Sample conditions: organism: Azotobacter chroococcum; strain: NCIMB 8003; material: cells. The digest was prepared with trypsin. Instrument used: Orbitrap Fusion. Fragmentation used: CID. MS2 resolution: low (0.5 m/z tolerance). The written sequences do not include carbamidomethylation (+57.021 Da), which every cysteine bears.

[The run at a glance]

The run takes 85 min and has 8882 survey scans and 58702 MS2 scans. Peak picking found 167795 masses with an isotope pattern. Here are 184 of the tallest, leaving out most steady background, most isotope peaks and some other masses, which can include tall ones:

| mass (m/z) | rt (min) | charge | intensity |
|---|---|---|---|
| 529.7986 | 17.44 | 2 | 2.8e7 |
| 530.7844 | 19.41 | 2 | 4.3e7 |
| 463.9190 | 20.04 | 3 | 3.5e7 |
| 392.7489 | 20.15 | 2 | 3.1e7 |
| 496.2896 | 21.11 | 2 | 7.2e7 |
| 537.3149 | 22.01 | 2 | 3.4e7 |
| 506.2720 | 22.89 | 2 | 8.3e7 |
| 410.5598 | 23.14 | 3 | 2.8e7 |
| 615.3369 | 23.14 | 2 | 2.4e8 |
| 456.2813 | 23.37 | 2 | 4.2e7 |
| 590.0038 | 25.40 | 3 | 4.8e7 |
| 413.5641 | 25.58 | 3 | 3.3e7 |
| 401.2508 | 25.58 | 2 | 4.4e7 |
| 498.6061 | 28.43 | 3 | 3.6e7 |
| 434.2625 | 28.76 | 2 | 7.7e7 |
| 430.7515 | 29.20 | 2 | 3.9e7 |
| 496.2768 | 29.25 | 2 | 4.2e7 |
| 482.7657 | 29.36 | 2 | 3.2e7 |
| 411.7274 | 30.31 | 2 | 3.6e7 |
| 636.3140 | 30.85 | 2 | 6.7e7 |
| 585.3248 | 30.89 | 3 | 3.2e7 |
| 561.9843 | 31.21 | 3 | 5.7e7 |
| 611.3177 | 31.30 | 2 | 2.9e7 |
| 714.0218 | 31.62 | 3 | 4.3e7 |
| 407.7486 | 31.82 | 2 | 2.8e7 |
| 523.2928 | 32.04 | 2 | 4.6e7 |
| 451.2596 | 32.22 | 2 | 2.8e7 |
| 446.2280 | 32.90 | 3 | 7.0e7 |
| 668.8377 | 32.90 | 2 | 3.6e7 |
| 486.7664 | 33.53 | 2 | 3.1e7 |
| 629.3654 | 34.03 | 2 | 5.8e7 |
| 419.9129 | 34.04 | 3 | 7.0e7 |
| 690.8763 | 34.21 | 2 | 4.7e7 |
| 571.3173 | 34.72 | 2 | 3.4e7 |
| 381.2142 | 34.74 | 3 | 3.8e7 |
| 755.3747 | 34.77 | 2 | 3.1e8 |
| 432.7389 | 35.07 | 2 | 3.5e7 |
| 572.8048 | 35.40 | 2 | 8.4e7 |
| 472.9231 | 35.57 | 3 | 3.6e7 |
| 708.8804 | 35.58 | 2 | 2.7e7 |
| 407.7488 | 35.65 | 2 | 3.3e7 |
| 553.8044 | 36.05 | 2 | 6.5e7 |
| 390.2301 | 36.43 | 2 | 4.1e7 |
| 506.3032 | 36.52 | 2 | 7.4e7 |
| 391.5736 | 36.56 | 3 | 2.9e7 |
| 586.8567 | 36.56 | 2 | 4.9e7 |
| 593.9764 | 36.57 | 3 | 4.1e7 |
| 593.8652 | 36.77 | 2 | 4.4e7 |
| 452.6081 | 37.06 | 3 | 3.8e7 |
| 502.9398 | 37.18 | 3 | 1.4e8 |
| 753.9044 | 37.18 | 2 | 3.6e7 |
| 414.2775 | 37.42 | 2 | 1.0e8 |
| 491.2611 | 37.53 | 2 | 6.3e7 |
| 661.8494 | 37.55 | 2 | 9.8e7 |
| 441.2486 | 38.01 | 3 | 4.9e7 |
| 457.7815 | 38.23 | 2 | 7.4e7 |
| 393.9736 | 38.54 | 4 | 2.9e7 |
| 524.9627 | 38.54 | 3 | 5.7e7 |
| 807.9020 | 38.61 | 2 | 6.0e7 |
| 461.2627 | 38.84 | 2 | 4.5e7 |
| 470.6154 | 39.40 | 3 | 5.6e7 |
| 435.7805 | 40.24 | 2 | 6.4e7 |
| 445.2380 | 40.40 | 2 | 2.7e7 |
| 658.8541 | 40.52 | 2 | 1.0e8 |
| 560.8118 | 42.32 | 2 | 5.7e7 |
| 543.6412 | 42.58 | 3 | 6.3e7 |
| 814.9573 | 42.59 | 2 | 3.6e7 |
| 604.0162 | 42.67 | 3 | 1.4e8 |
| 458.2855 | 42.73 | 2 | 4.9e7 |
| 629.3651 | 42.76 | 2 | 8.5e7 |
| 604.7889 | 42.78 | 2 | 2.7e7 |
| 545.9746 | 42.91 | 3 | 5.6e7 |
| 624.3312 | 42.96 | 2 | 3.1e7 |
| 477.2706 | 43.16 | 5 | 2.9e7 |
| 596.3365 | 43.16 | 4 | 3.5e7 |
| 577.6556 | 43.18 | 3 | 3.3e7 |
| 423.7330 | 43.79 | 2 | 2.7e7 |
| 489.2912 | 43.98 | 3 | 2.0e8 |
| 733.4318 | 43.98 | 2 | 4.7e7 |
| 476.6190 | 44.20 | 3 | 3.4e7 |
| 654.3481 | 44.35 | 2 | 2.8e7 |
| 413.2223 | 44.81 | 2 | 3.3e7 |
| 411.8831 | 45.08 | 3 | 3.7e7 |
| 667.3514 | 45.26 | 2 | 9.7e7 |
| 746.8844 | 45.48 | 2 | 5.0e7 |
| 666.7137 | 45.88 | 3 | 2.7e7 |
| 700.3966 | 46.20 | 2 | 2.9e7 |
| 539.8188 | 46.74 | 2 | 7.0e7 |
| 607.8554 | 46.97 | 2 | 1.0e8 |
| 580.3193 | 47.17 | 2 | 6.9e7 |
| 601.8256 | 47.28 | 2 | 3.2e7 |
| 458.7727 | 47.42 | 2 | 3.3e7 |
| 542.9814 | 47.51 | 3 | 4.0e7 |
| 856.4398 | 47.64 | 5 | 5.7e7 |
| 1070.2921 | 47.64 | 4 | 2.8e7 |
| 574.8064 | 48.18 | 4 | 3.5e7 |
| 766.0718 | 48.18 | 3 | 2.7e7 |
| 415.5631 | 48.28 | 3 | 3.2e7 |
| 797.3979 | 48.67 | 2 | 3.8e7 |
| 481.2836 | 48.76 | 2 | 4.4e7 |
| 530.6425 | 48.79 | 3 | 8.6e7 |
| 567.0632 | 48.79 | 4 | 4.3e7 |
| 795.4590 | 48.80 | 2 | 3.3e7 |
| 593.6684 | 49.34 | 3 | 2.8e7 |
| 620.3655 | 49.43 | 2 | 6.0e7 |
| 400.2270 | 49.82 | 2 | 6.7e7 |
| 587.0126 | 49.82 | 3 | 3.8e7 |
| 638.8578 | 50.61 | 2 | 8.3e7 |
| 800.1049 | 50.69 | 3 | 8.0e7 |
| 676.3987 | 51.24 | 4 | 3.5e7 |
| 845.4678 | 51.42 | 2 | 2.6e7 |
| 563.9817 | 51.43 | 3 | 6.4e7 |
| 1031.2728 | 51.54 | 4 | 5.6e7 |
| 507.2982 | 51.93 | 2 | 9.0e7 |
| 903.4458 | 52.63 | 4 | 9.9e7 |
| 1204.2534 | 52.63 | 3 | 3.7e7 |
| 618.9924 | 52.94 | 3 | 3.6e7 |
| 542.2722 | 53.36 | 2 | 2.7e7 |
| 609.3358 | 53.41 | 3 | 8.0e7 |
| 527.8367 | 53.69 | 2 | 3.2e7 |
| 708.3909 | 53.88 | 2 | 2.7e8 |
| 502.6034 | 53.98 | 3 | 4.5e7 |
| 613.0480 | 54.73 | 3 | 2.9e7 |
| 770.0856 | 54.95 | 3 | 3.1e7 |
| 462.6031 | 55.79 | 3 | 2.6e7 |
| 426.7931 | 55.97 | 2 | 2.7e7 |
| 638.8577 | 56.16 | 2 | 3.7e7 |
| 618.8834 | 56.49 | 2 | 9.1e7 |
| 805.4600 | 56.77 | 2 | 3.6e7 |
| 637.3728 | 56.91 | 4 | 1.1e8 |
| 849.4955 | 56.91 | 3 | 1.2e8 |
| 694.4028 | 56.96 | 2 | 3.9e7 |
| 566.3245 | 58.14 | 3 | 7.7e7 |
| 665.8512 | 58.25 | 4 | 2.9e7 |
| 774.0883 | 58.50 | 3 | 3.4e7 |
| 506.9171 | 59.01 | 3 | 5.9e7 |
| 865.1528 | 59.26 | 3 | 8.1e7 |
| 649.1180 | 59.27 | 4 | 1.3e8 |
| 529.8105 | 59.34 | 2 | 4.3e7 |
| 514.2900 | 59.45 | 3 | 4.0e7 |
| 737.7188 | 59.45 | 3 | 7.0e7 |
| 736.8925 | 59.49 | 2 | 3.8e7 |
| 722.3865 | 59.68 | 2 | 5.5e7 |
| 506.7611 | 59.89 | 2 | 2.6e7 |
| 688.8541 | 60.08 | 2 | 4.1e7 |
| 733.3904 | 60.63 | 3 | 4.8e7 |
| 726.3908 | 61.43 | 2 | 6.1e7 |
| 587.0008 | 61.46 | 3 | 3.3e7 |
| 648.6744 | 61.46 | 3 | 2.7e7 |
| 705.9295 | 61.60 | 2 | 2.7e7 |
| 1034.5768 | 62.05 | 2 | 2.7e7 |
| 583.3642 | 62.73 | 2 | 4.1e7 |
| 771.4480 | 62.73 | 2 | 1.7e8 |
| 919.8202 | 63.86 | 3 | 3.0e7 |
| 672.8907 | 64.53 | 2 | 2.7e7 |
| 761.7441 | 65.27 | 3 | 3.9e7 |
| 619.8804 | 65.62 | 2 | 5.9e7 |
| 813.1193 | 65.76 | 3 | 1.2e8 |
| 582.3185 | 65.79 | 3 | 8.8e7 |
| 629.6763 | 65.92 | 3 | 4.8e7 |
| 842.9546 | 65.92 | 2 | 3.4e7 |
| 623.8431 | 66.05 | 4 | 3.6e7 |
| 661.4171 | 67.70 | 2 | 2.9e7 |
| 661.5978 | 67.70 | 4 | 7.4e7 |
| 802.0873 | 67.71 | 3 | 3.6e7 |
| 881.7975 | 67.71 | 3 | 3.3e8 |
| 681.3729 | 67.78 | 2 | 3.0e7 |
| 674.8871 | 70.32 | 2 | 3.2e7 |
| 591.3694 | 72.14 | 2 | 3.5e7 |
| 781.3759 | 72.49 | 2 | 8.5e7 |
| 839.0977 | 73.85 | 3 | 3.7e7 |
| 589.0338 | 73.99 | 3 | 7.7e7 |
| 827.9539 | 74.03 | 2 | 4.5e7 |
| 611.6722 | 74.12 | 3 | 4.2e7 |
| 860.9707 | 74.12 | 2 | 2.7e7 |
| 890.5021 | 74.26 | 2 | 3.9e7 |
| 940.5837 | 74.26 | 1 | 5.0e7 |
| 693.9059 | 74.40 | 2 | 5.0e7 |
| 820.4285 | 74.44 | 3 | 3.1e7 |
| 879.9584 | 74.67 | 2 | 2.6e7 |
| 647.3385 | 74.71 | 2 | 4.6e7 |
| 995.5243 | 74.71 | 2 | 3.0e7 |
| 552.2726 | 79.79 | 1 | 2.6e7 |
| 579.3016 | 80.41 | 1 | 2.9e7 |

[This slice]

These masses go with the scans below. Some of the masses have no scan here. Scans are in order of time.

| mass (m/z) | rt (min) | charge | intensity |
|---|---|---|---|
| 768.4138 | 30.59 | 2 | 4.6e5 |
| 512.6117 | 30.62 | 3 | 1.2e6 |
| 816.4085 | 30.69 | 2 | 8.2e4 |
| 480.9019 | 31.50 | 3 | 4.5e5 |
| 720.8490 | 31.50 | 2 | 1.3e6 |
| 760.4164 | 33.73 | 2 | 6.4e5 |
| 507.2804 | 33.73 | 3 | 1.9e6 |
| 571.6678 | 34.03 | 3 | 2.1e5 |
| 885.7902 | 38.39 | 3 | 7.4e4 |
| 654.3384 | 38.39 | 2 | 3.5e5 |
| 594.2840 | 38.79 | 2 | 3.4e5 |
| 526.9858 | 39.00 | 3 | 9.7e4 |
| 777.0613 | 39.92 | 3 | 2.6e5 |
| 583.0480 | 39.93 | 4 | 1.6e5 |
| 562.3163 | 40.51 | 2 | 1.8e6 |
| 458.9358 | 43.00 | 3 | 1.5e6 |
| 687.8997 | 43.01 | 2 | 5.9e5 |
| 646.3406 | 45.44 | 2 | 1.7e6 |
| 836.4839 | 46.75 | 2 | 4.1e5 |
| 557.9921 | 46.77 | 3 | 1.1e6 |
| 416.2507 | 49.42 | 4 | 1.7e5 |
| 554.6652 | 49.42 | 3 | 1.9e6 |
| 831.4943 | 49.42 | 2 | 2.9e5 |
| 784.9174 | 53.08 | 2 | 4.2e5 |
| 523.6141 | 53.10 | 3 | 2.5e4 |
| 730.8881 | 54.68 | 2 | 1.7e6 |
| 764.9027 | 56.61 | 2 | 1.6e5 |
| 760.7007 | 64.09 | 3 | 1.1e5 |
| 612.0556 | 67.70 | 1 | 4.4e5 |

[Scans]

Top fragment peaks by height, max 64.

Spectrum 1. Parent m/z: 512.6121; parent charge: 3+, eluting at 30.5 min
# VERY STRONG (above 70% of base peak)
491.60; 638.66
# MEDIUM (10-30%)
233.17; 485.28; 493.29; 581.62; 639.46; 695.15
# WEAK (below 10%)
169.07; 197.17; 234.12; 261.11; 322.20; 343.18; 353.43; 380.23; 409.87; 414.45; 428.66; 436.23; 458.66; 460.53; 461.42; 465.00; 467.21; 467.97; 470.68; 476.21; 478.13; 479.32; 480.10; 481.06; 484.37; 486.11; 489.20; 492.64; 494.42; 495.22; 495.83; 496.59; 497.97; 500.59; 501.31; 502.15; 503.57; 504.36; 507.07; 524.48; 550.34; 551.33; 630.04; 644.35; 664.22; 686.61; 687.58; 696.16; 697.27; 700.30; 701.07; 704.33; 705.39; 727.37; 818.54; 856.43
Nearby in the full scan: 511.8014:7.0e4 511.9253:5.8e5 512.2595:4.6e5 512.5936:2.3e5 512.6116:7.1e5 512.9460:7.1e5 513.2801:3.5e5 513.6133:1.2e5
Putative peptide: M(+15.99)INNQTLARPYAK
Confidence: 0.99
Matched peaks: 233.17 [a2], 261.11 [b2], 353.43 [y6^2], 409.87 [y7^2], 460.53 [y8^2], 478.13 [y4], 581.62 [y10^2], 638.66 [y11^2], 695.15 [y12^2], 700.30 [b6-H2O]

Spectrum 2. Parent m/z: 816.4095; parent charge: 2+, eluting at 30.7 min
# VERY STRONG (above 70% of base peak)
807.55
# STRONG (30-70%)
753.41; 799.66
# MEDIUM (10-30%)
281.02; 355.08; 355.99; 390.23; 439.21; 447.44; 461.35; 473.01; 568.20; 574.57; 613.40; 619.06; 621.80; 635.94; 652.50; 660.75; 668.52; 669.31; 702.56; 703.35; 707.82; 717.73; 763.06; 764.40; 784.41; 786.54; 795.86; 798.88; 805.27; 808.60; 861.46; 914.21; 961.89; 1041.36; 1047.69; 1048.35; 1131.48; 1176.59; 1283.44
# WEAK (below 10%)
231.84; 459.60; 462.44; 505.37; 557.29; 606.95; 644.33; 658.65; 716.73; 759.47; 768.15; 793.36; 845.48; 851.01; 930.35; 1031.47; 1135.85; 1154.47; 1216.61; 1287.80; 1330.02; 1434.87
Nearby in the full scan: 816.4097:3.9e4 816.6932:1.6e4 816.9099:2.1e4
Putative peptide: QAQQETN(+0.98)EQIAATAK
Confidence: 0.95
Matched peaks: 390.23 [y4], 439.21 [b4-NH3], 461.35 [y5], 557.29 [a5 or y6-NH3], 568.20 [b5-NH3], 574.57 [y6], 668.52 [b6-H2O], 669.31 [b6-NH3], 702.56 [y7], 716.73 [y13^2], 784.41 [b7-NH3], 807.55 [parent-H2O^2], 930.35 [b8], 1041.36 [b9-NH3], 1047.69 [y10], 1154.47 [b10-NH3], 1176.59 [y11], 1287.80 [y12-NH3]

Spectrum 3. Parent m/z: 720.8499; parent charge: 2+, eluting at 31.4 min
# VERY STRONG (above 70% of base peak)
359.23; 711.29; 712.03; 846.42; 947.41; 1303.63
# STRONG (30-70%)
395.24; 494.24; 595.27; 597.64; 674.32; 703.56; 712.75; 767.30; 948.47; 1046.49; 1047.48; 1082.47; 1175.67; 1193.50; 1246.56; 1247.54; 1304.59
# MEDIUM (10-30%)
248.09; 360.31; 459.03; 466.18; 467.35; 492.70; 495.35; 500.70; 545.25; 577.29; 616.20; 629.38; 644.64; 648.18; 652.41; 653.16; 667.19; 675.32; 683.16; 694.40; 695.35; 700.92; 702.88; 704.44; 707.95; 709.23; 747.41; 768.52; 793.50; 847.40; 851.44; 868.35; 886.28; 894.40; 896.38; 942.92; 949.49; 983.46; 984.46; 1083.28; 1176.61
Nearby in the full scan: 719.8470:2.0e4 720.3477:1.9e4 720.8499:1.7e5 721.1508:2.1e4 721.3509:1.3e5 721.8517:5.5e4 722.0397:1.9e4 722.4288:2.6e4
Putative peptide: HGAEVTGDEADALR
Confidence: 0.99
Matched peaks: 248.09 [b3-H2O], 359.23 [y3], 360.31 [y3 13C], 395.24 [b4 or y7^2], 466.18 [a5], 494.24 [b5], 495.35 [b5 13C], 545.25 [y5], 577.29 [b6-H2O], 595.27 [b6], 652.41 [y13^2 or b7], 674.32 [y6], 675.32 [y6 13C], 712.03 [parent-H2O^2], 767.30 [b8], 846.42 [y8], 847.40 [y8 13C], 868.35 [a9], 896.38 [b9], 947.41 [y9], 948.47 [y9 13C], 1046.49 [y10], 1082.47 [b11], 1083.28 [b11 13C], 1175.67 [y11], 1176.61 [y11 13C], 1246.56 [y12], 1247.54 [y12 13C], 1303.63 [y13], 1304.59 [y13 13C]

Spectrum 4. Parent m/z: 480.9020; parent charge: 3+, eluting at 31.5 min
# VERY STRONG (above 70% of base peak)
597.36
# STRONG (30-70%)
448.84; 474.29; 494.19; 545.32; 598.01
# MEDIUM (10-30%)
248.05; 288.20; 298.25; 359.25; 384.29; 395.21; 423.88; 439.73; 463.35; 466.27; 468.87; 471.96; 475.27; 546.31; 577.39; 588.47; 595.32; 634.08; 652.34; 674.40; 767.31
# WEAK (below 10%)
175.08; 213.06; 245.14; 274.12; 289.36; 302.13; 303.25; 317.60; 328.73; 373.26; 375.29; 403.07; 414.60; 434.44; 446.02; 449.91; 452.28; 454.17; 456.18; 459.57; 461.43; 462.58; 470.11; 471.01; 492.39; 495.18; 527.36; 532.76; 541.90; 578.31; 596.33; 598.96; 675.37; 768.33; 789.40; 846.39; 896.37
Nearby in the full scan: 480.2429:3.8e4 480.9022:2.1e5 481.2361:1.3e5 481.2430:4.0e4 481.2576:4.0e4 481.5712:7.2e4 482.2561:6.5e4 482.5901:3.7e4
The same neutral mass as scan 3, at another charge and at about the same time. The peaks in common include that scan's b5, b6, b8, b9, y3, y5, y6 and y8.
Putative peptide: HGAEVTGDEADALR
Confidence: 0.99
Matched peaks: 175.08 [y1], 248.05 [b3-H2O or b5^2], 288.20 [y2], 298.25 [b6^2], 359.25 [y3], 384.29 [b8^2], 395.21 [b4 or y7^2], 423.88 [y8^2], 439.73 [b9-H2O^2], 448.84 [b9^2], 456.18 [y4-H2O], 466.27 [a5], 474.29 [y4], 475.27 [y4 13C], 494.19 [b5], 495.18 [b5 13C], 527.36 [y5-H2O], 532.76 [b11-H2O^2], 541.90 [b11^2], 545.32 [y5], 546.31 [y5 13C], 577.39 [b12^2], 588.47 [y11^2], 595.32 [b6], 596.33 [b6 13C], 634.08 [b13^2], 652.34 [b7 or y13^2], 674.40 [y6], 675.37 [y6 13C], 767.31 [b8], 768.33 [b8 13C], 789.40 [y7], 846.39 [y8], 896.37 [b9]

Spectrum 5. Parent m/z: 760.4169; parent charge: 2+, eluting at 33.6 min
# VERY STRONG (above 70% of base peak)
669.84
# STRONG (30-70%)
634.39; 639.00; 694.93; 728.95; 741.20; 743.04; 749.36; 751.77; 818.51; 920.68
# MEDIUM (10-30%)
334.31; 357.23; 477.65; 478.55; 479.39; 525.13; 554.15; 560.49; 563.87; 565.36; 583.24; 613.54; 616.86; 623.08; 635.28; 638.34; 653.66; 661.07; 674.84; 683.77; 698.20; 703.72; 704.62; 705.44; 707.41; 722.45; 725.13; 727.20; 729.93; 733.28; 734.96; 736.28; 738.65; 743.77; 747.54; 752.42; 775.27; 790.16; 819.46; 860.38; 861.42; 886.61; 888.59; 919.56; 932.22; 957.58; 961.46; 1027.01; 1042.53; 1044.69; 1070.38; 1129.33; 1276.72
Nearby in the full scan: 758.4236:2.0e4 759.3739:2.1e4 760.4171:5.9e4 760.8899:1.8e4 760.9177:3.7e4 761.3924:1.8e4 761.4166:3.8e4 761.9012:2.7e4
Putative peptide: MINNQTLARPYAK
Confidence: 0.99
Matched peaks: 583.24 [b5-H2O], 634.39 [y5], 635.28 [y5 13C], 638.34 [y11^2], 694.93 [y12^2], 705.44 [y6], 751.77 [parent-H2O^2], 818.51 [y7], 819.46 [y7 13C], 886.61 [b8], 919.56 [y8], 1042.53 [b9]

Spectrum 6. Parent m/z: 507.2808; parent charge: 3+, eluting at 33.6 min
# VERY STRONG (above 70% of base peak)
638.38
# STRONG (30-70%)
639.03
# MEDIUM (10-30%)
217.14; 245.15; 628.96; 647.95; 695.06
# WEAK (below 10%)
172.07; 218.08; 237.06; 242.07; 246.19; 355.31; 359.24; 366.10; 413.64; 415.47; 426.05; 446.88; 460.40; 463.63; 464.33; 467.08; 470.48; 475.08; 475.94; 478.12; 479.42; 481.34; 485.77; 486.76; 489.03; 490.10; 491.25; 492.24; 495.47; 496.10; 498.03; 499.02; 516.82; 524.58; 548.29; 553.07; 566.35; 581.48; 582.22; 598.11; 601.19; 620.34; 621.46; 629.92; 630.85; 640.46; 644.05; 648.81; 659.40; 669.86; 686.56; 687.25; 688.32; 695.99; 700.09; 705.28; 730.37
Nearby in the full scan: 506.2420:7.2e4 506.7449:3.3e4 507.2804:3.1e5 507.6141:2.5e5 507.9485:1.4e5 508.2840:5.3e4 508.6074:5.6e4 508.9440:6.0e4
Compared with scan 1, the neutral mass is about 15.99 Da lighter. Recurring here: scan 1's y4, y10^2, y11^2 and y12^2. Moved by the same mass: that scan's b2 to 245.15.
Putative peptide: MINNQTLARPYAK
Confidence: 0.99
Matched peaks: 217.14 [a2], 245.15 [b2], 359.24 [b3], 478.12 [y4], 581.48 [y10^2], 638.38 [y11^2], 695.06 [y12^2]

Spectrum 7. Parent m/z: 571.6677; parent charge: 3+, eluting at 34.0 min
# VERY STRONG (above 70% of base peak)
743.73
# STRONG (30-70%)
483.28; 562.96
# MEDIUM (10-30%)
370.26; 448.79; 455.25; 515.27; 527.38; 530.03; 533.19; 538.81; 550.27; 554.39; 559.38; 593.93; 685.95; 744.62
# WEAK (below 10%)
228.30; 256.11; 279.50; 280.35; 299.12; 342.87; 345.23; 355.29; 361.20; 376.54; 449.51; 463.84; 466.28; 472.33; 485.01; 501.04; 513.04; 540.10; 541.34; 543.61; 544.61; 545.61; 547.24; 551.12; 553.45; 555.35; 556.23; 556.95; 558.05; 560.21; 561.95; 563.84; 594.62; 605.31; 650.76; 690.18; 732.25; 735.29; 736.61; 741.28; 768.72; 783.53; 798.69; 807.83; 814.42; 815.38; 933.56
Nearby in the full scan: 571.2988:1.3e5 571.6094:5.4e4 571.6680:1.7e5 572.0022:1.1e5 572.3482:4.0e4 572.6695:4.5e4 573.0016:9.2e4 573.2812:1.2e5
Putative peptide: unknown

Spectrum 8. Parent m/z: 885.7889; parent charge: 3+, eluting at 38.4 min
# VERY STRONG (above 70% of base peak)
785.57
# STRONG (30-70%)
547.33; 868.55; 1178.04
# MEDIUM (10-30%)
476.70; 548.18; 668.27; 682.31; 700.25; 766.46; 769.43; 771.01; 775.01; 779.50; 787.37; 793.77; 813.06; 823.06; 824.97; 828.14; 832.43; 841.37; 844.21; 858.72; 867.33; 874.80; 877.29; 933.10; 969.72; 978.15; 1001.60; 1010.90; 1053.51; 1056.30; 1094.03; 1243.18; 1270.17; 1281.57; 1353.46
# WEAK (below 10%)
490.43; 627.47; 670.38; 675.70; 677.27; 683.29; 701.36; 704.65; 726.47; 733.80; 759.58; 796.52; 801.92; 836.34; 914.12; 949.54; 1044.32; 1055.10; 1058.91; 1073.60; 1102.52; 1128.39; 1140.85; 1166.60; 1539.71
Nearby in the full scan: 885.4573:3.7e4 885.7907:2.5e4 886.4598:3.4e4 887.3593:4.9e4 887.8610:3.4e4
Putative peptide: TAEPATEKPQLSSRQEAAPDGPFAR isolated at M+1
Confidence: 0.98
Matched peaks: 490.43 [y4], 547.33 [y5], 548.18 [y5 13C], 627.47 [b12^2], 682.31 [b7-H2O], 683.29 [b7-H2O 13C], 700.25 [b7], 759.58 [y7], 813.06 [b15^2], 868.55 [b16-H2O^2], 877.29 [b16^2], 914.12 [y17^2], 978.15 [y18^2], 1053.51 [b10], 1128.39 [y21^2], 1166.60 [b11]

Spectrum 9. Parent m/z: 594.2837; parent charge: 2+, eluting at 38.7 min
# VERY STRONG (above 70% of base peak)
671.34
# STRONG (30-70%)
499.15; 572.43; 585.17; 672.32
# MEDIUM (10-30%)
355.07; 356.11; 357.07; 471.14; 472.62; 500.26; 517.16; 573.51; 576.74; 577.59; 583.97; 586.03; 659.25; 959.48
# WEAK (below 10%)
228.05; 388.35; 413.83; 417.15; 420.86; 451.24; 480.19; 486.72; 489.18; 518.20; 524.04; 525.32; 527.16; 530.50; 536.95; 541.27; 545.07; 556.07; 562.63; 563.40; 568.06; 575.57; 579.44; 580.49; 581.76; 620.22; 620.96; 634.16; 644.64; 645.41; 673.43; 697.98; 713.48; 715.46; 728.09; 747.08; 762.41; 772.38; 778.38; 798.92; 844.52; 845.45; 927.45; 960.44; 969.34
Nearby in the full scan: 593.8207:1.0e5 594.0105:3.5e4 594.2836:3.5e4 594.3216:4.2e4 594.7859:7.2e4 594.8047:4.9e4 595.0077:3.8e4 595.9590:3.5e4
Putative peptide: ESGGWPGEVNR
Confidence: 0.90
Matched peaks: 388.35 [y3], 489.18 [a5], 499.15 [b5-H2O or y4-H2O], 517.16 [y4 or b5], 585.17 [parent-H2O^2], 671.34 [y6], 672.32 [y6 13C]

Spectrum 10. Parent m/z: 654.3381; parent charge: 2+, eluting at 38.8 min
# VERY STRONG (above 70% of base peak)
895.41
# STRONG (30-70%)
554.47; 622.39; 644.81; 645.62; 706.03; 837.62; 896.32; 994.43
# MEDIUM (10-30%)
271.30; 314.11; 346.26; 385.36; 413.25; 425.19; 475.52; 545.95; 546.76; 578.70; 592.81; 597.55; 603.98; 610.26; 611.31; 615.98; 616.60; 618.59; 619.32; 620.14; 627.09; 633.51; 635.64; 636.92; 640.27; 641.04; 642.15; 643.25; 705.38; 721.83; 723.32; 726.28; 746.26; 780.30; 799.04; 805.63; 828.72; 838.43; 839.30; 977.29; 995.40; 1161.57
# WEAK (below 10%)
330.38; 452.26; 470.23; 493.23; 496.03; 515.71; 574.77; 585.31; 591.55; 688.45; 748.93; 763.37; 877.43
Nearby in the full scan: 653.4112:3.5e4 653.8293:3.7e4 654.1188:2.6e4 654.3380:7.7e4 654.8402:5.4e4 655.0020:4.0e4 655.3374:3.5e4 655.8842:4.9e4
Putative peptide: SLIVGDTEM(+15.99)AQK
Confidence: 0.99
Matched peaks: 314.11 [b3], 346.26 [y3], 385.36 [a4], 413.25 [b4], 452.26 [b5-H2O], 470.23 [b5], 493.23 [y4], 554.47 [y10^2], 585.31 [b6], 622.39 [y5], 645.62 [parent-H2O^2], 723.32 [y6], 895.41 [y8], 896.32 [y8 13C], 994.43 [y9], 995.40 [y9 13C], 1161.57 [b11]

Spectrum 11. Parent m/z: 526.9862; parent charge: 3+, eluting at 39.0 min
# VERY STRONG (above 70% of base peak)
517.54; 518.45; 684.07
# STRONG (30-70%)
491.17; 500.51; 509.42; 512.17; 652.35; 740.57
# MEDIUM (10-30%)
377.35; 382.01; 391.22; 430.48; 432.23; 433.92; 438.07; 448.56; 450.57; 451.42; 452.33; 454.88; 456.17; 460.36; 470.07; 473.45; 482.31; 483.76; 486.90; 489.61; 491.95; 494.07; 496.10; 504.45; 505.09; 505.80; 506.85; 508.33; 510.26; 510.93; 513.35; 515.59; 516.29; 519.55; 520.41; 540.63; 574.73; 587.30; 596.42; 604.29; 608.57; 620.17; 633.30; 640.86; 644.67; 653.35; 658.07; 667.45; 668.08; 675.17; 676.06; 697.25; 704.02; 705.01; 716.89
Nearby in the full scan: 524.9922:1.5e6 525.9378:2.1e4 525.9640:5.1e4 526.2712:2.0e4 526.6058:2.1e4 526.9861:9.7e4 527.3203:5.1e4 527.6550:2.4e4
Putative peptide: VLKSLEEQGLVHVK
Confidence: 0.85
Could also be: anything else (confidence 0.15)
Matched peaks: 482.31 [y4], 652.35 [y6], 653.35 [y6 13C], 667.45 [b12^2], 684.07 [y12^2], 740.57 [y13^2]

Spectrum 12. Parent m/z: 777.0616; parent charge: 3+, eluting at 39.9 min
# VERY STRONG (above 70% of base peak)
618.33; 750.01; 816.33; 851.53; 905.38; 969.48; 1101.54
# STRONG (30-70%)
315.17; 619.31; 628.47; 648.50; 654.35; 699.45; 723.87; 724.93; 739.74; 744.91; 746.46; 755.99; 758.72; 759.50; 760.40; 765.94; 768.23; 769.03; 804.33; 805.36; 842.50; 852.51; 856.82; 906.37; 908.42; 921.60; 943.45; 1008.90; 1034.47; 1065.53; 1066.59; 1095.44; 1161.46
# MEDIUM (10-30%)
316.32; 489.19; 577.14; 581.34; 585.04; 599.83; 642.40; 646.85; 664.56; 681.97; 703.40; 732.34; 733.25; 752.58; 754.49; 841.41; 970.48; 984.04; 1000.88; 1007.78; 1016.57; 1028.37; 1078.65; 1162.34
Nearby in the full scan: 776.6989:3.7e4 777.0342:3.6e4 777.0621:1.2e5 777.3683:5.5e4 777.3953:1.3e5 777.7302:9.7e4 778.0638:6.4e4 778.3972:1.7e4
Putative peptide: KADEALAAAQKAQQTADEANER
Confidence: 0.99
Matched peaks: 315.17 [b3], 489.19 [y4], 581.34 [y10^2], 585.04 [b12^2], 618.33 [y5], 619.31 [y5 13C], 699.45 [b7], 733.25 [y6], 744.91 [y13^2], 754.49 [b15-H2O^2], 804.33 [y7], 805.36 [y7 13C], 816.33 [y15^2], 841.41 [b9], 851.53 [y16^2], 905.38 [y8], 906.37 [y8 13C], 908.42 [y17^2], 943.45 [y18^2], 969.48 [b10], 970.48 [b10 13C], 1007.78 [y19^2], 1065.53 [y20^2], 1161.46 [y10], 1162.34 [y10 13C]

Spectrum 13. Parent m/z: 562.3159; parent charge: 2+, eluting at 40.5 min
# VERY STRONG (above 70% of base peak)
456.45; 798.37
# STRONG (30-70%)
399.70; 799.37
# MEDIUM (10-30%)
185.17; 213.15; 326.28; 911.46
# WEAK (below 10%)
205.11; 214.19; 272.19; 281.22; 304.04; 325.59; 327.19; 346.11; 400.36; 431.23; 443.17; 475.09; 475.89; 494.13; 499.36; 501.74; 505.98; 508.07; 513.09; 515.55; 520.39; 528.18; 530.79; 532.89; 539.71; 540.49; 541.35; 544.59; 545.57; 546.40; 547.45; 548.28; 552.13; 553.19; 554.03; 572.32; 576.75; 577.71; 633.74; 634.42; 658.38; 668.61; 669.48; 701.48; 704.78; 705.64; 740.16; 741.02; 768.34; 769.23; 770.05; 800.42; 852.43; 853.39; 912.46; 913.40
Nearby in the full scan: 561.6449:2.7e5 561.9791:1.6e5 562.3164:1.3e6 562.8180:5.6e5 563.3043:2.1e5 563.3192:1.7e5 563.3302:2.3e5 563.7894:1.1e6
Putative peptide: IVLPEGNEPR
Confidence: 0.98
Matched peaks: 185.17 [a2], 213.15 [b2], 272.19 [y2], 326.28 [b3], 399.70 [y7^2], 456.45 [y8^2], 572.32 [y5], 798.37 [y7], 799.37 [y7 13C], 852.43 [b8], 853.39 [b8 13C], 911.46 [y8], 912.46 [y8 13C]

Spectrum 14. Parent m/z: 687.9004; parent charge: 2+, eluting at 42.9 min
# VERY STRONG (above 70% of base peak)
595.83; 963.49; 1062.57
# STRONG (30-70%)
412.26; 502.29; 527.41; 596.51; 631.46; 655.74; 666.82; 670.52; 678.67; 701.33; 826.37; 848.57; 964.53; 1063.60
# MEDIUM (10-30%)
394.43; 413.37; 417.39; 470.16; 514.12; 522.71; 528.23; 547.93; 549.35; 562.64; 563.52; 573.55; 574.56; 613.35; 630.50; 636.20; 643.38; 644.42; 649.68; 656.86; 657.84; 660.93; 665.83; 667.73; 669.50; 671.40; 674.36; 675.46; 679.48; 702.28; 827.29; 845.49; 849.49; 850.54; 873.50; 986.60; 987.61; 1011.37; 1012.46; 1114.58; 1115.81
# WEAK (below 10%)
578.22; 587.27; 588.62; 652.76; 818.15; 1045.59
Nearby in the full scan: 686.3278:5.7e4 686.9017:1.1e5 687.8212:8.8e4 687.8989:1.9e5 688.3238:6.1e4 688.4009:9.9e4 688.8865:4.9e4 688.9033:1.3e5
Putative peptide: LAKVDFAQLQNK
Confidence: 0.99
Matched peaks: 412.26 [b4], 413.37 [b4 13C], 502.29 [y4], 527.41 [b5], 595.83 [y10^2], 613.35 [y5-NH3], 630.50 [y5], 631.46 [y11^2], 674.36 [b6], 678.67 [parent-H2O^2], 701.33 [y6], 702.28 [y6 13C], 848.57 [y7], 849.49 [y7 13C], 873.50 [b8], 963.49 [y8], 964.53 [y8 13C], 986.60 [b9], 1045.59 [y9-NH3], 1062.57 [y9], 1063.60 [y9 13C], 1114.58 [b10]

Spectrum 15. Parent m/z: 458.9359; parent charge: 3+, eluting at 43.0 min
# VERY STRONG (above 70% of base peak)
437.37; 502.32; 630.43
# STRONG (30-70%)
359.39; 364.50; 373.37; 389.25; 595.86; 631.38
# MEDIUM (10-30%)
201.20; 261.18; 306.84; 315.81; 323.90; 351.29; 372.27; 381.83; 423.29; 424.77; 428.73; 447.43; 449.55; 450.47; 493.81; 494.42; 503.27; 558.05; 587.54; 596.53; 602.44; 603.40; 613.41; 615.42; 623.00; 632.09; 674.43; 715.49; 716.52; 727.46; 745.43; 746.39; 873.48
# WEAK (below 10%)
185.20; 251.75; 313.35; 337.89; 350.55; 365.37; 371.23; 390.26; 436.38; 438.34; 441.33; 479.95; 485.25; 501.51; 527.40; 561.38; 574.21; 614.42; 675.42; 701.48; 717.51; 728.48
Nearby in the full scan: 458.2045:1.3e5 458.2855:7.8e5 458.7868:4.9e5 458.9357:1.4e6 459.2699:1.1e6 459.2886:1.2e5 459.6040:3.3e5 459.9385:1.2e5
Same neutral mass as scan 14, at another charge and at about the same time. Recurring here: that scan's b5, b6, b8, y4, y5, y6 and y10^2.
Putative peptide: LAKVDFAQLQNK
Confidence: 0.99
Matched peaks: 185.20 [b2], 251.75 [y4^2], 261.18 [y2], 313.35 [b3], 315.81 [y5^2], 337.89 [b6^2], 351.29 [y6^2], 371.23 [y3-H2O], 373.37 [b7^2], 389.25 [y3], 390.26 [y3 13C], 424.77 [y7^2], 437.37 [b8^2], 493.81 [b9^2], 502.32 [y4], 503.27 [y4 13C], 527.40 [b5], 558.05 [b10^2], 595.86 [y10^2], 630.43 [y5], 674.43 [b6], 675.42 [b6 13C], 701.48 [y6], 727.46 [b7-H2O], 745.43 [b7], 746.39 [b7 13C], 873.48 [b8]

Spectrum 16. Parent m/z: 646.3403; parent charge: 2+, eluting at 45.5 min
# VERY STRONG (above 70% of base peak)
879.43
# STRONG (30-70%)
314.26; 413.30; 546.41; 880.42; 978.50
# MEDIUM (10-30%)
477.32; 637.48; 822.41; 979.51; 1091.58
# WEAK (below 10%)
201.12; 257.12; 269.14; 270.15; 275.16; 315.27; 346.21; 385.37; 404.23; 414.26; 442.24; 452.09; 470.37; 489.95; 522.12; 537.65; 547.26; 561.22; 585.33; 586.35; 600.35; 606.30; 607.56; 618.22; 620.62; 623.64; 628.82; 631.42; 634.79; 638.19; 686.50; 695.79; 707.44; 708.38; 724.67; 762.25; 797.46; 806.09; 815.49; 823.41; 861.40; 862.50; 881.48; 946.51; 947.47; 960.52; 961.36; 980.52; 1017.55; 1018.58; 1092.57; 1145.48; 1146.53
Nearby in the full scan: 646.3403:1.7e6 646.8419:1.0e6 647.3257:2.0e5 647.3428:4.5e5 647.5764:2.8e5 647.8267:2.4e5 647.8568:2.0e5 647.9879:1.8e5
Relative to scan 10, the neutral mass is about 16.00 Da lighter. Recurring here: that scan's b3, b4, b5, b6 and y3. Shifted by that mass: that scan's y4 to 477.32, y5 to 606.30, y6 to 707.44, y8 to 879.43, y9 to 978.50.
Putative peptide: SLIVGDTEMAQK
Confidence: 0.99
Matched peaks: 201.12 [b2], 257.12 [y2-H2O], 275.16 [y2], 314.26 [b3], 346.21 [y3], 385.37 [a4], 413.30 [b4], 414.26 [b4 13C], 470.37 [b5], 477.32 [y4], 489.95 [y9^2], 546.41 [y10^2], 585.33 [b6], 586.35 [b6 13C], 606.30 [y5], 637.48 [parent-H2O^2], 686.50 [b7], 707.44 [y6], 708.38 [y6 13C], 797.46 [b8-H2O], 815.49 [b8], 822.41 [y7], 823.41 [y7 13C], 861.40 [y8-H2O], 879.43 [y8], 880.42 [y8 13C], 946.51 [b9], 947.47 [b9 13C], 960.52 [y9-H2O], 978.50 [y9], 979.51 [y9 13C], 1017.55 [b10], 1018.58 [b10 13C], 1091.58 [y10], 1092.57 [y10 13C]

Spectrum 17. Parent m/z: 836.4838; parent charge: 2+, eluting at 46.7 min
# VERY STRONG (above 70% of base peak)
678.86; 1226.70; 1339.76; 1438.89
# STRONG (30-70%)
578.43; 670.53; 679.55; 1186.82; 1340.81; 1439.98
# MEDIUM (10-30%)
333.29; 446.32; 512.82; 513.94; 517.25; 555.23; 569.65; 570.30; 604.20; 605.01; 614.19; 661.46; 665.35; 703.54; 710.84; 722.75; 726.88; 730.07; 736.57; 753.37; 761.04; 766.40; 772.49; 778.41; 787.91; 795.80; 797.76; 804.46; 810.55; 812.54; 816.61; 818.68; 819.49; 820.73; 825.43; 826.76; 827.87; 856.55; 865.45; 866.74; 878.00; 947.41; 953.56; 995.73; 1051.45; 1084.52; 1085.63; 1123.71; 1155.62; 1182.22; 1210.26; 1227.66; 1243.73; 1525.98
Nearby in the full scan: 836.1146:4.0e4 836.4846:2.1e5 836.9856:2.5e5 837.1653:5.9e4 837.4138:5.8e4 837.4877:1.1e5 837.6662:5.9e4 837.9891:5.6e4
Putative peptide: SIDAVTLRNNAALVSK
Confidence: 0.99
Matched peaks: 333.29 [y3], 446.32 [y4], 517.25 [y5], 578.43 [b11^2], 670.53 [b13^2], 678.86 [y13^2], 736.57 [y14^2], 816.61 [y8], 856.55 [b8], 953.56 [b9-NH3], 1084.52 [b10], 1085.63 [y10], 1155.62 [b11], 1186.82 [y11], 1226.70 [b12], 1227.66 [b12 13C], 1339.76 [b13], 1340.81 [b13 13C], 1438.89 [b14], 1439.98 [b14 13C], 1525.98 [b15]

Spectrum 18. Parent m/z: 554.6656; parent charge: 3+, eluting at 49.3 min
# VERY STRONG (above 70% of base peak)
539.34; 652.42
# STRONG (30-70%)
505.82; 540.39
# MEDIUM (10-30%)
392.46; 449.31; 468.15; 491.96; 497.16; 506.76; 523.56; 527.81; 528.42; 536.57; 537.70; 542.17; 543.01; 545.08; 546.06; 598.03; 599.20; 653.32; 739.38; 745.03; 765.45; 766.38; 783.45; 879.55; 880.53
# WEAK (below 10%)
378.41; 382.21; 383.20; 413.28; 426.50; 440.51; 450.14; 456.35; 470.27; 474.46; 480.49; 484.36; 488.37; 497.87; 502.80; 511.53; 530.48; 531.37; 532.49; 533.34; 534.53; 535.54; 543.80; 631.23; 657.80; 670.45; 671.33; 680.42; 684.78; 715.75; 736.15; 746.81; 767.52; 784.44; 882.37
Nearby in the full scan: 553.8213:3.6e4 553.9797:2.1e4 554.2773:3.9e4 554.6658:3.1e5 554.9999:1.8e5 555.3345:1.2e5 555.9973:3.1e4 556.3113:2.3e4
Putative peptide: GKKVGEALNLLAFSSK
Confidence: 0.99
Matched peaks: 392.46 [b8^2], 413.28 [b4], 449.31 [b9^2], 468.15 [y4], 470.27 [b5], 505.82 [b10^2], 539.34 [y5], 540.39 [y5 13C], 598.03 [b12^2], 599.20 [b6], 652.42 [y6], 653.32 [y6 13C], 670.45 [b7], 765.45 [y7], 766.38 [y7 13C], 783.45 [b8], 784.44 [b8 13C], 879.55 [y8], 880.53 [y8 13C]

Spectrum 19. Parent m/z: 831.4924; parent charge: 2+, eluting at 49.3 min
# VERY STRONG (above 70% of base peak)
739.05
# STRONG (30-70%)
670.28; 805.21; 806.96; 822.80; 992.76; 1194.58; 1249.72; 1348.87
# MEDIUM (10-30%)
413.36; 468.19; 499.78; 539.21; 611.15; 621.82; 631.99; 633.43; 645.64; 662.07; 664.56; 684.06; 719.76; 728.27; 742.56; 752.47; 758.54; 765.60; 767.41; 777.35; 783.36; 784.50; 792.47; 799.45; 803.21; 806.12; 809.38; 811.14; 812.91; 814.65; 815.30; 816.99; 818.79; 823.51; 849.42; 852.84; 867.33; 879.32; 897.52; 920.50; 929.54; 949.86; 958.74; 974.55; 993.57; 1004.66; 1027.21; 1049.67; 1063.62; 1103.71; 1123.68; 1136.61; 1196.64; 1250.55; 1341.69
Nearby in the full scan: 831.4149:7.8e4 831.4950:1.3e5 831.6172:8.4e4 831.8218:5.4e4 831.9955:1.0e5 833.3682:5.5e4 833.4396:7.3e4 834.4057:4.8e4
Same neutral mass as scan 18, in a different charge state and at about the same time. Recurring here: scan 18's b4, b7, b8, y4, y5 and y8.
Putative peptide: GKKVGEALNLLAFSSK
Confidence: 0.99
Matched peaks: 413.36 [b4], 468.19 [y4], 539.21 [y5], 670.28 [b7], 739.05 [y14^2], 765.60 [y7 or b8-H2O], 783.36 [b8], 803.21 [y15^2], 822.80 [parent-H2O^2], 879.32 [y8], 897.52 [b9], 974.55 [y9-H2O], 992.76 [y9], 1063.62 [y10], 1123.68 [b11], 1194.58 [b12], 1249.72 [y12], 1250.55 [y12 13C], 1341.69 [b13], 1348.87 [y13]

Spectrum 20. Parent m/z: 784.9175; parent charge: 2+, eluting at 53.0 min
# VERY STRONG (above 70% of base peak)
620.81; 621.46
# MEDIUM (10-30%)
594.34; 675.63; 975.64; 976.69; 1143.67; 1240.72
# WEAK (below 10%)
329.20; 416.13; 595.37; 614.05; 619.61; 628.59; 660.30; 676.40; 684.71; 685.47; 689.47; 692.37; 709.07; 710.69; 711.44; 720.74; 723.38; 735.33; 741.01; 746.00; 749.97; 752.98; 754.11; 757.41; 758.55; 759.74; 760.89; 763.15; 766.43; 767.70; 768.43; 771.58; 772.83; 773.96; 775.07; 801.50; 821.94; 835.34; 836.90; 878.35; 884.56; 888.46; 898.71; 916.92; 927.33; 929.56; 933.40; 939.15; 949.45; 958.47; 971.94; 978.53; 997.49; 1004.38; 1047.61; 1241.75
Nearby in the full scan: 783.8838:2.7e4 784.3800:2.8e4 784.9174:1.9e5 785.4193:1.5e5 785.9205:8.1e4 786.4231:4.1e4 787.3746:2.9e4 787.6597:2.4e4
Putative peptide: AEQPPAPGEYIAAVR
Confidence: 0.98
Matched peaks: 329.20 [b3], 594.34 [b6], 620.81 [y12^2], 684.71 [y13^2], 692.37 [y6], 975.64 [y9], 976.69 [y9 13C], 1143.67 [y11], 1240.72 [y12], 1241.75 [y12 13C]

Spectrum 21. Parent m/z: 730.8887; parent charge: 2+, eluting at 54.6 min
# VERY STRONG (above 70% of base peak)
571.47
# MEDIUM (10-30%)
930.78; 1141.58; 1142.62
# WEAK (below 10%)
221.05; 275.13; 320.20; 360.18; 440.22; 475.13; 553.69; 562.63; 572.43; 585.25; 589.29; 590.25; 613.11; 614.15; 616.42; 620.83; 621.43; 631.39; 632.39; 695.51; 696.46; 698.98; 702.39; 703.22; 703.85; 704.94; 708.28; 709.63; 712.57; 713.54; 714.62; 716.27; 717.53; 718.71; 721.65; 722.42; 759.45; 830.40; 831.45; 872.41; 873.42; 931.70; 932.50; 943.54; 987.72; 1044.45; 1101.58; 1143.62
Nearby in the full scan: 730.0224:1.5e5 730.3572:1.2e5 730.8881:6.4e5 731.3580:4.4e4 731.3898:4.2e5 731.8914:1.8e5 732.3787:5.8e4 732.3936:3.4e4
Putative peptide: GYVPTLQLNDGQR
Confidence: 0.99
Matched peaks: 221.05 [b2], 320.20 [b3], 360.18 [y3], 571.47 [y10^2], 589.29 [y5], 590.25 [y5 13C], 620.83 [y11^2], 631.39 [b6], 632.39 [b6 13C], 759.45 [b7], 830.40 [y7], 831.45 [y7 13C], 872.41 [b8], 873.42 [b8 13C], 943.54 [y8], 1101.58 [b10], 1141.58 [y10], 1142.62 [y10 13C]

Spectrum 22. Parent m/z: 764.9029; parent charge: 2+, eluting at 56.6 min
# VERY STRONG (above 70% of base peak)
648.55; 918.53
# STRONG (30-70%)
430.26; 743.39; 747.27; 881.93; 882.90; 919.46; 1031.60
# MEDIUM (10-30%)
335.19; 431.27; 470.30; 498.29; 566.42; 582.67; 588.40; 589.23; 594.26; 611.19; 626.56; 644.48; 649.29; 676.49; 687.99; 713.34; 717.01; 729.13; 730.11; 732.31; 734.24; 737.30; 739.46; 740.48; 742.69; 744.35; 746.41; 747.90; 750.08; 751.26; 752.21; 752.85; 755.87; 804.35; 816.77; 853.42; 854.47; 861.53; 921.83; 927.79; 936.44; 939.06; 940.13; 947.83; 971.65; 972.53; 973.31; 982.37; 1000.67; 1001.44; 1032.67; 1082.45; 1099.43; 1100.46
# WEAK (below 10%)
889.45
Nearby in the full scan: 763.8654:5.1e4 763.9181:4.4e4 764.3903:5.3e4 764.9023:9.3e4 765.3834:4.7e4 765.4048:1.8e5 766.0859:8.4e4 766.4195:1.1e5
Putative peptide: YGNYIGGQFVSPVK
Confidence: 0.99
Matched peaks: 335.19 [b3], 430.26 [y4], 431.27 [y4 13C], 470.30 [a4], 498.29 [b4], 594.26 [b5-NH3], 611.19 [b5], 676.49 [y6], 755.87 [parent-H2O^2], 804.35 [y7], 853.42 [b8], 861.53 [y8], 918.53 [y9], 919.46 [y9 13C], 982.37 [b9-H2O], 1031.60 [y10], 1032.67 [y10 13C], 1082.45 [b10-NH3], 1099.43 [b10]

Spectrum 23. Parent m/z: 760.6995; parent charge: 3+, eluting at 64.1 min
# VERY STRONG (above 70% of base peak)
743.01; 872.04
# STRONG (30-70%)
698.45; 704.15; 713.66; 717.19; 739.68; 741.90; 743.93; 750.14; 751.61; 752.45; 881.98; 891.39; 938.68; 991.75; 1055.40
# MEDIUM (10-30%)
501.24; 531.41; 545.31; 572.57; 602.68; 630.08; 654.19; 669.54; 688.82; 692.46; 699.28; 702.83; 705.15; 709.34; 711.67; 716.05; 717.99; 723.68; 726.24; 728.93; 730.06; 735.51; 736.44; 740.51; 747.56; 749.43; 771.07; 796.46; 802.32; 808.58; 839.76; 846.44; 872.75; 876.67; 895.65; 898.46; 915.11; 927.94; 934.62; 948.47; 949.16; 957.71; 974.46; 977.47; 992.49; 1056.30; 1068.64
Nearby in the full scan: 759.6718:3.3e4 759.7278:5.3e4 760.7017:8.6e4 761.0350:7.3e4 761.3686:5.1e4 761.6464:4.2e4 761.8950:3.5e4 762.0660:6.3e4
Putative peptide: AVQNSWHPEAWQEDAGWLR
Confidence: 0.99
Matched peaks: 531.41 [y4], 704.15 [y17^3], 717.19 [y6], 846.44 [y7], 891.39 [y14^2], 934.62 [y15^2], 974.46 [y8], 991.75 [y16^2], 1055.40 [y17^2]

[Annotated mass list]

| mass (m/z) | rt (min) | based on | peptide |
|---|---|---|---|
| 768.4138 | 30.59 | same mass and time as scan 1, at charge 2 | M(+15.99)INNQTLARPYAK |
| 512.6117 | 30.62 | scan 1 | M(+15.99)INNQTLARPYAK |
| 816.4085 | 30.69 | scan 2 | QAQQETN(+0.98)EQIAATAK |
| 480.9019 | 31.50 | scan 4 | HGAEVTGDEADALR |
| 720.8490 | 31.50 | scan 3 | HGAEVTGDEADALR |
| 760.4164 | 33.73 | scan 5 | MINNQTLARPYAK |
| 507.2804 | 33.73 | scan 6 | MINNQTLARPYAK |
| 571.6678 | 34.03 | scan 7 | unknown |
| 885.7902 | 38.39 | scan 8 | TAEPATEKPQLSSRQEAAPDGPFAR isolated at M+1 |
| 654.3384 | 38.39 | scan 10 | SLIVGDTEM(+15.99)AQK |
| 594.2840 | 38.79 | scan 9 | ESGGWPGEVNR |
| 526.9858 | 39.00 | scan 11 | VLKSLEEQGLVHVK |
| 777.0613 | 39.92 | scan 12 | KADEALAAAQKAQQTADEANER |
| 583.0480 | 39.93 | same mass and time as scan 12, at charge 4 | KADEALAAAQKAQQTADEANER |
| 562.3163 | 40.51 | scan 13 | IVLPEGNEPR |
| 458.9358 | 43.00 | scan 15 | LAKVDFAQLQNK |
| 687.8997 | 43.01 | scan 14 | LAKVDFAQLQNK |
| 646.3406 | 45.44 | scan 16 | SLIVGDTEMAQK |
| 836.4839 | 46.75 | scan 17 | SIDAVTLRNNAALVSK |
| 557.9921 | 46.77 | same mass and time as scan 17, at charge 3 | SIDAVTLRNNAALVSK |
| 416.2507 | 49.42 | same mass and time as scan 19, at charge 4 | GKKVGEALNLLAFSSK |
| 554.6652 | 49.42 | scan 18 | GKKVGEALNLLAFSSK |
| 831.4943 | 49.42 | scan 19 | GKKVGEALNLLAFSSK |
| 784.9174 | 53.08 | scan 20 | AEQPPAPGEYIAAVR |
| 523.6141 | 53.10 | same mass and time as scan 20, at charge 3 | AEQPPAPGEYIAAVR |
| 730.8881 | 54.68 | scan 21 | GYVPTLQLNDGQR |
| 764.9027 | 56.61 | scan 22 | YGNYIGGQFVSPVK |
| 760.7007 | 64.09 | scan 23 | AVQNSWHPEAWQEDAGWLR |
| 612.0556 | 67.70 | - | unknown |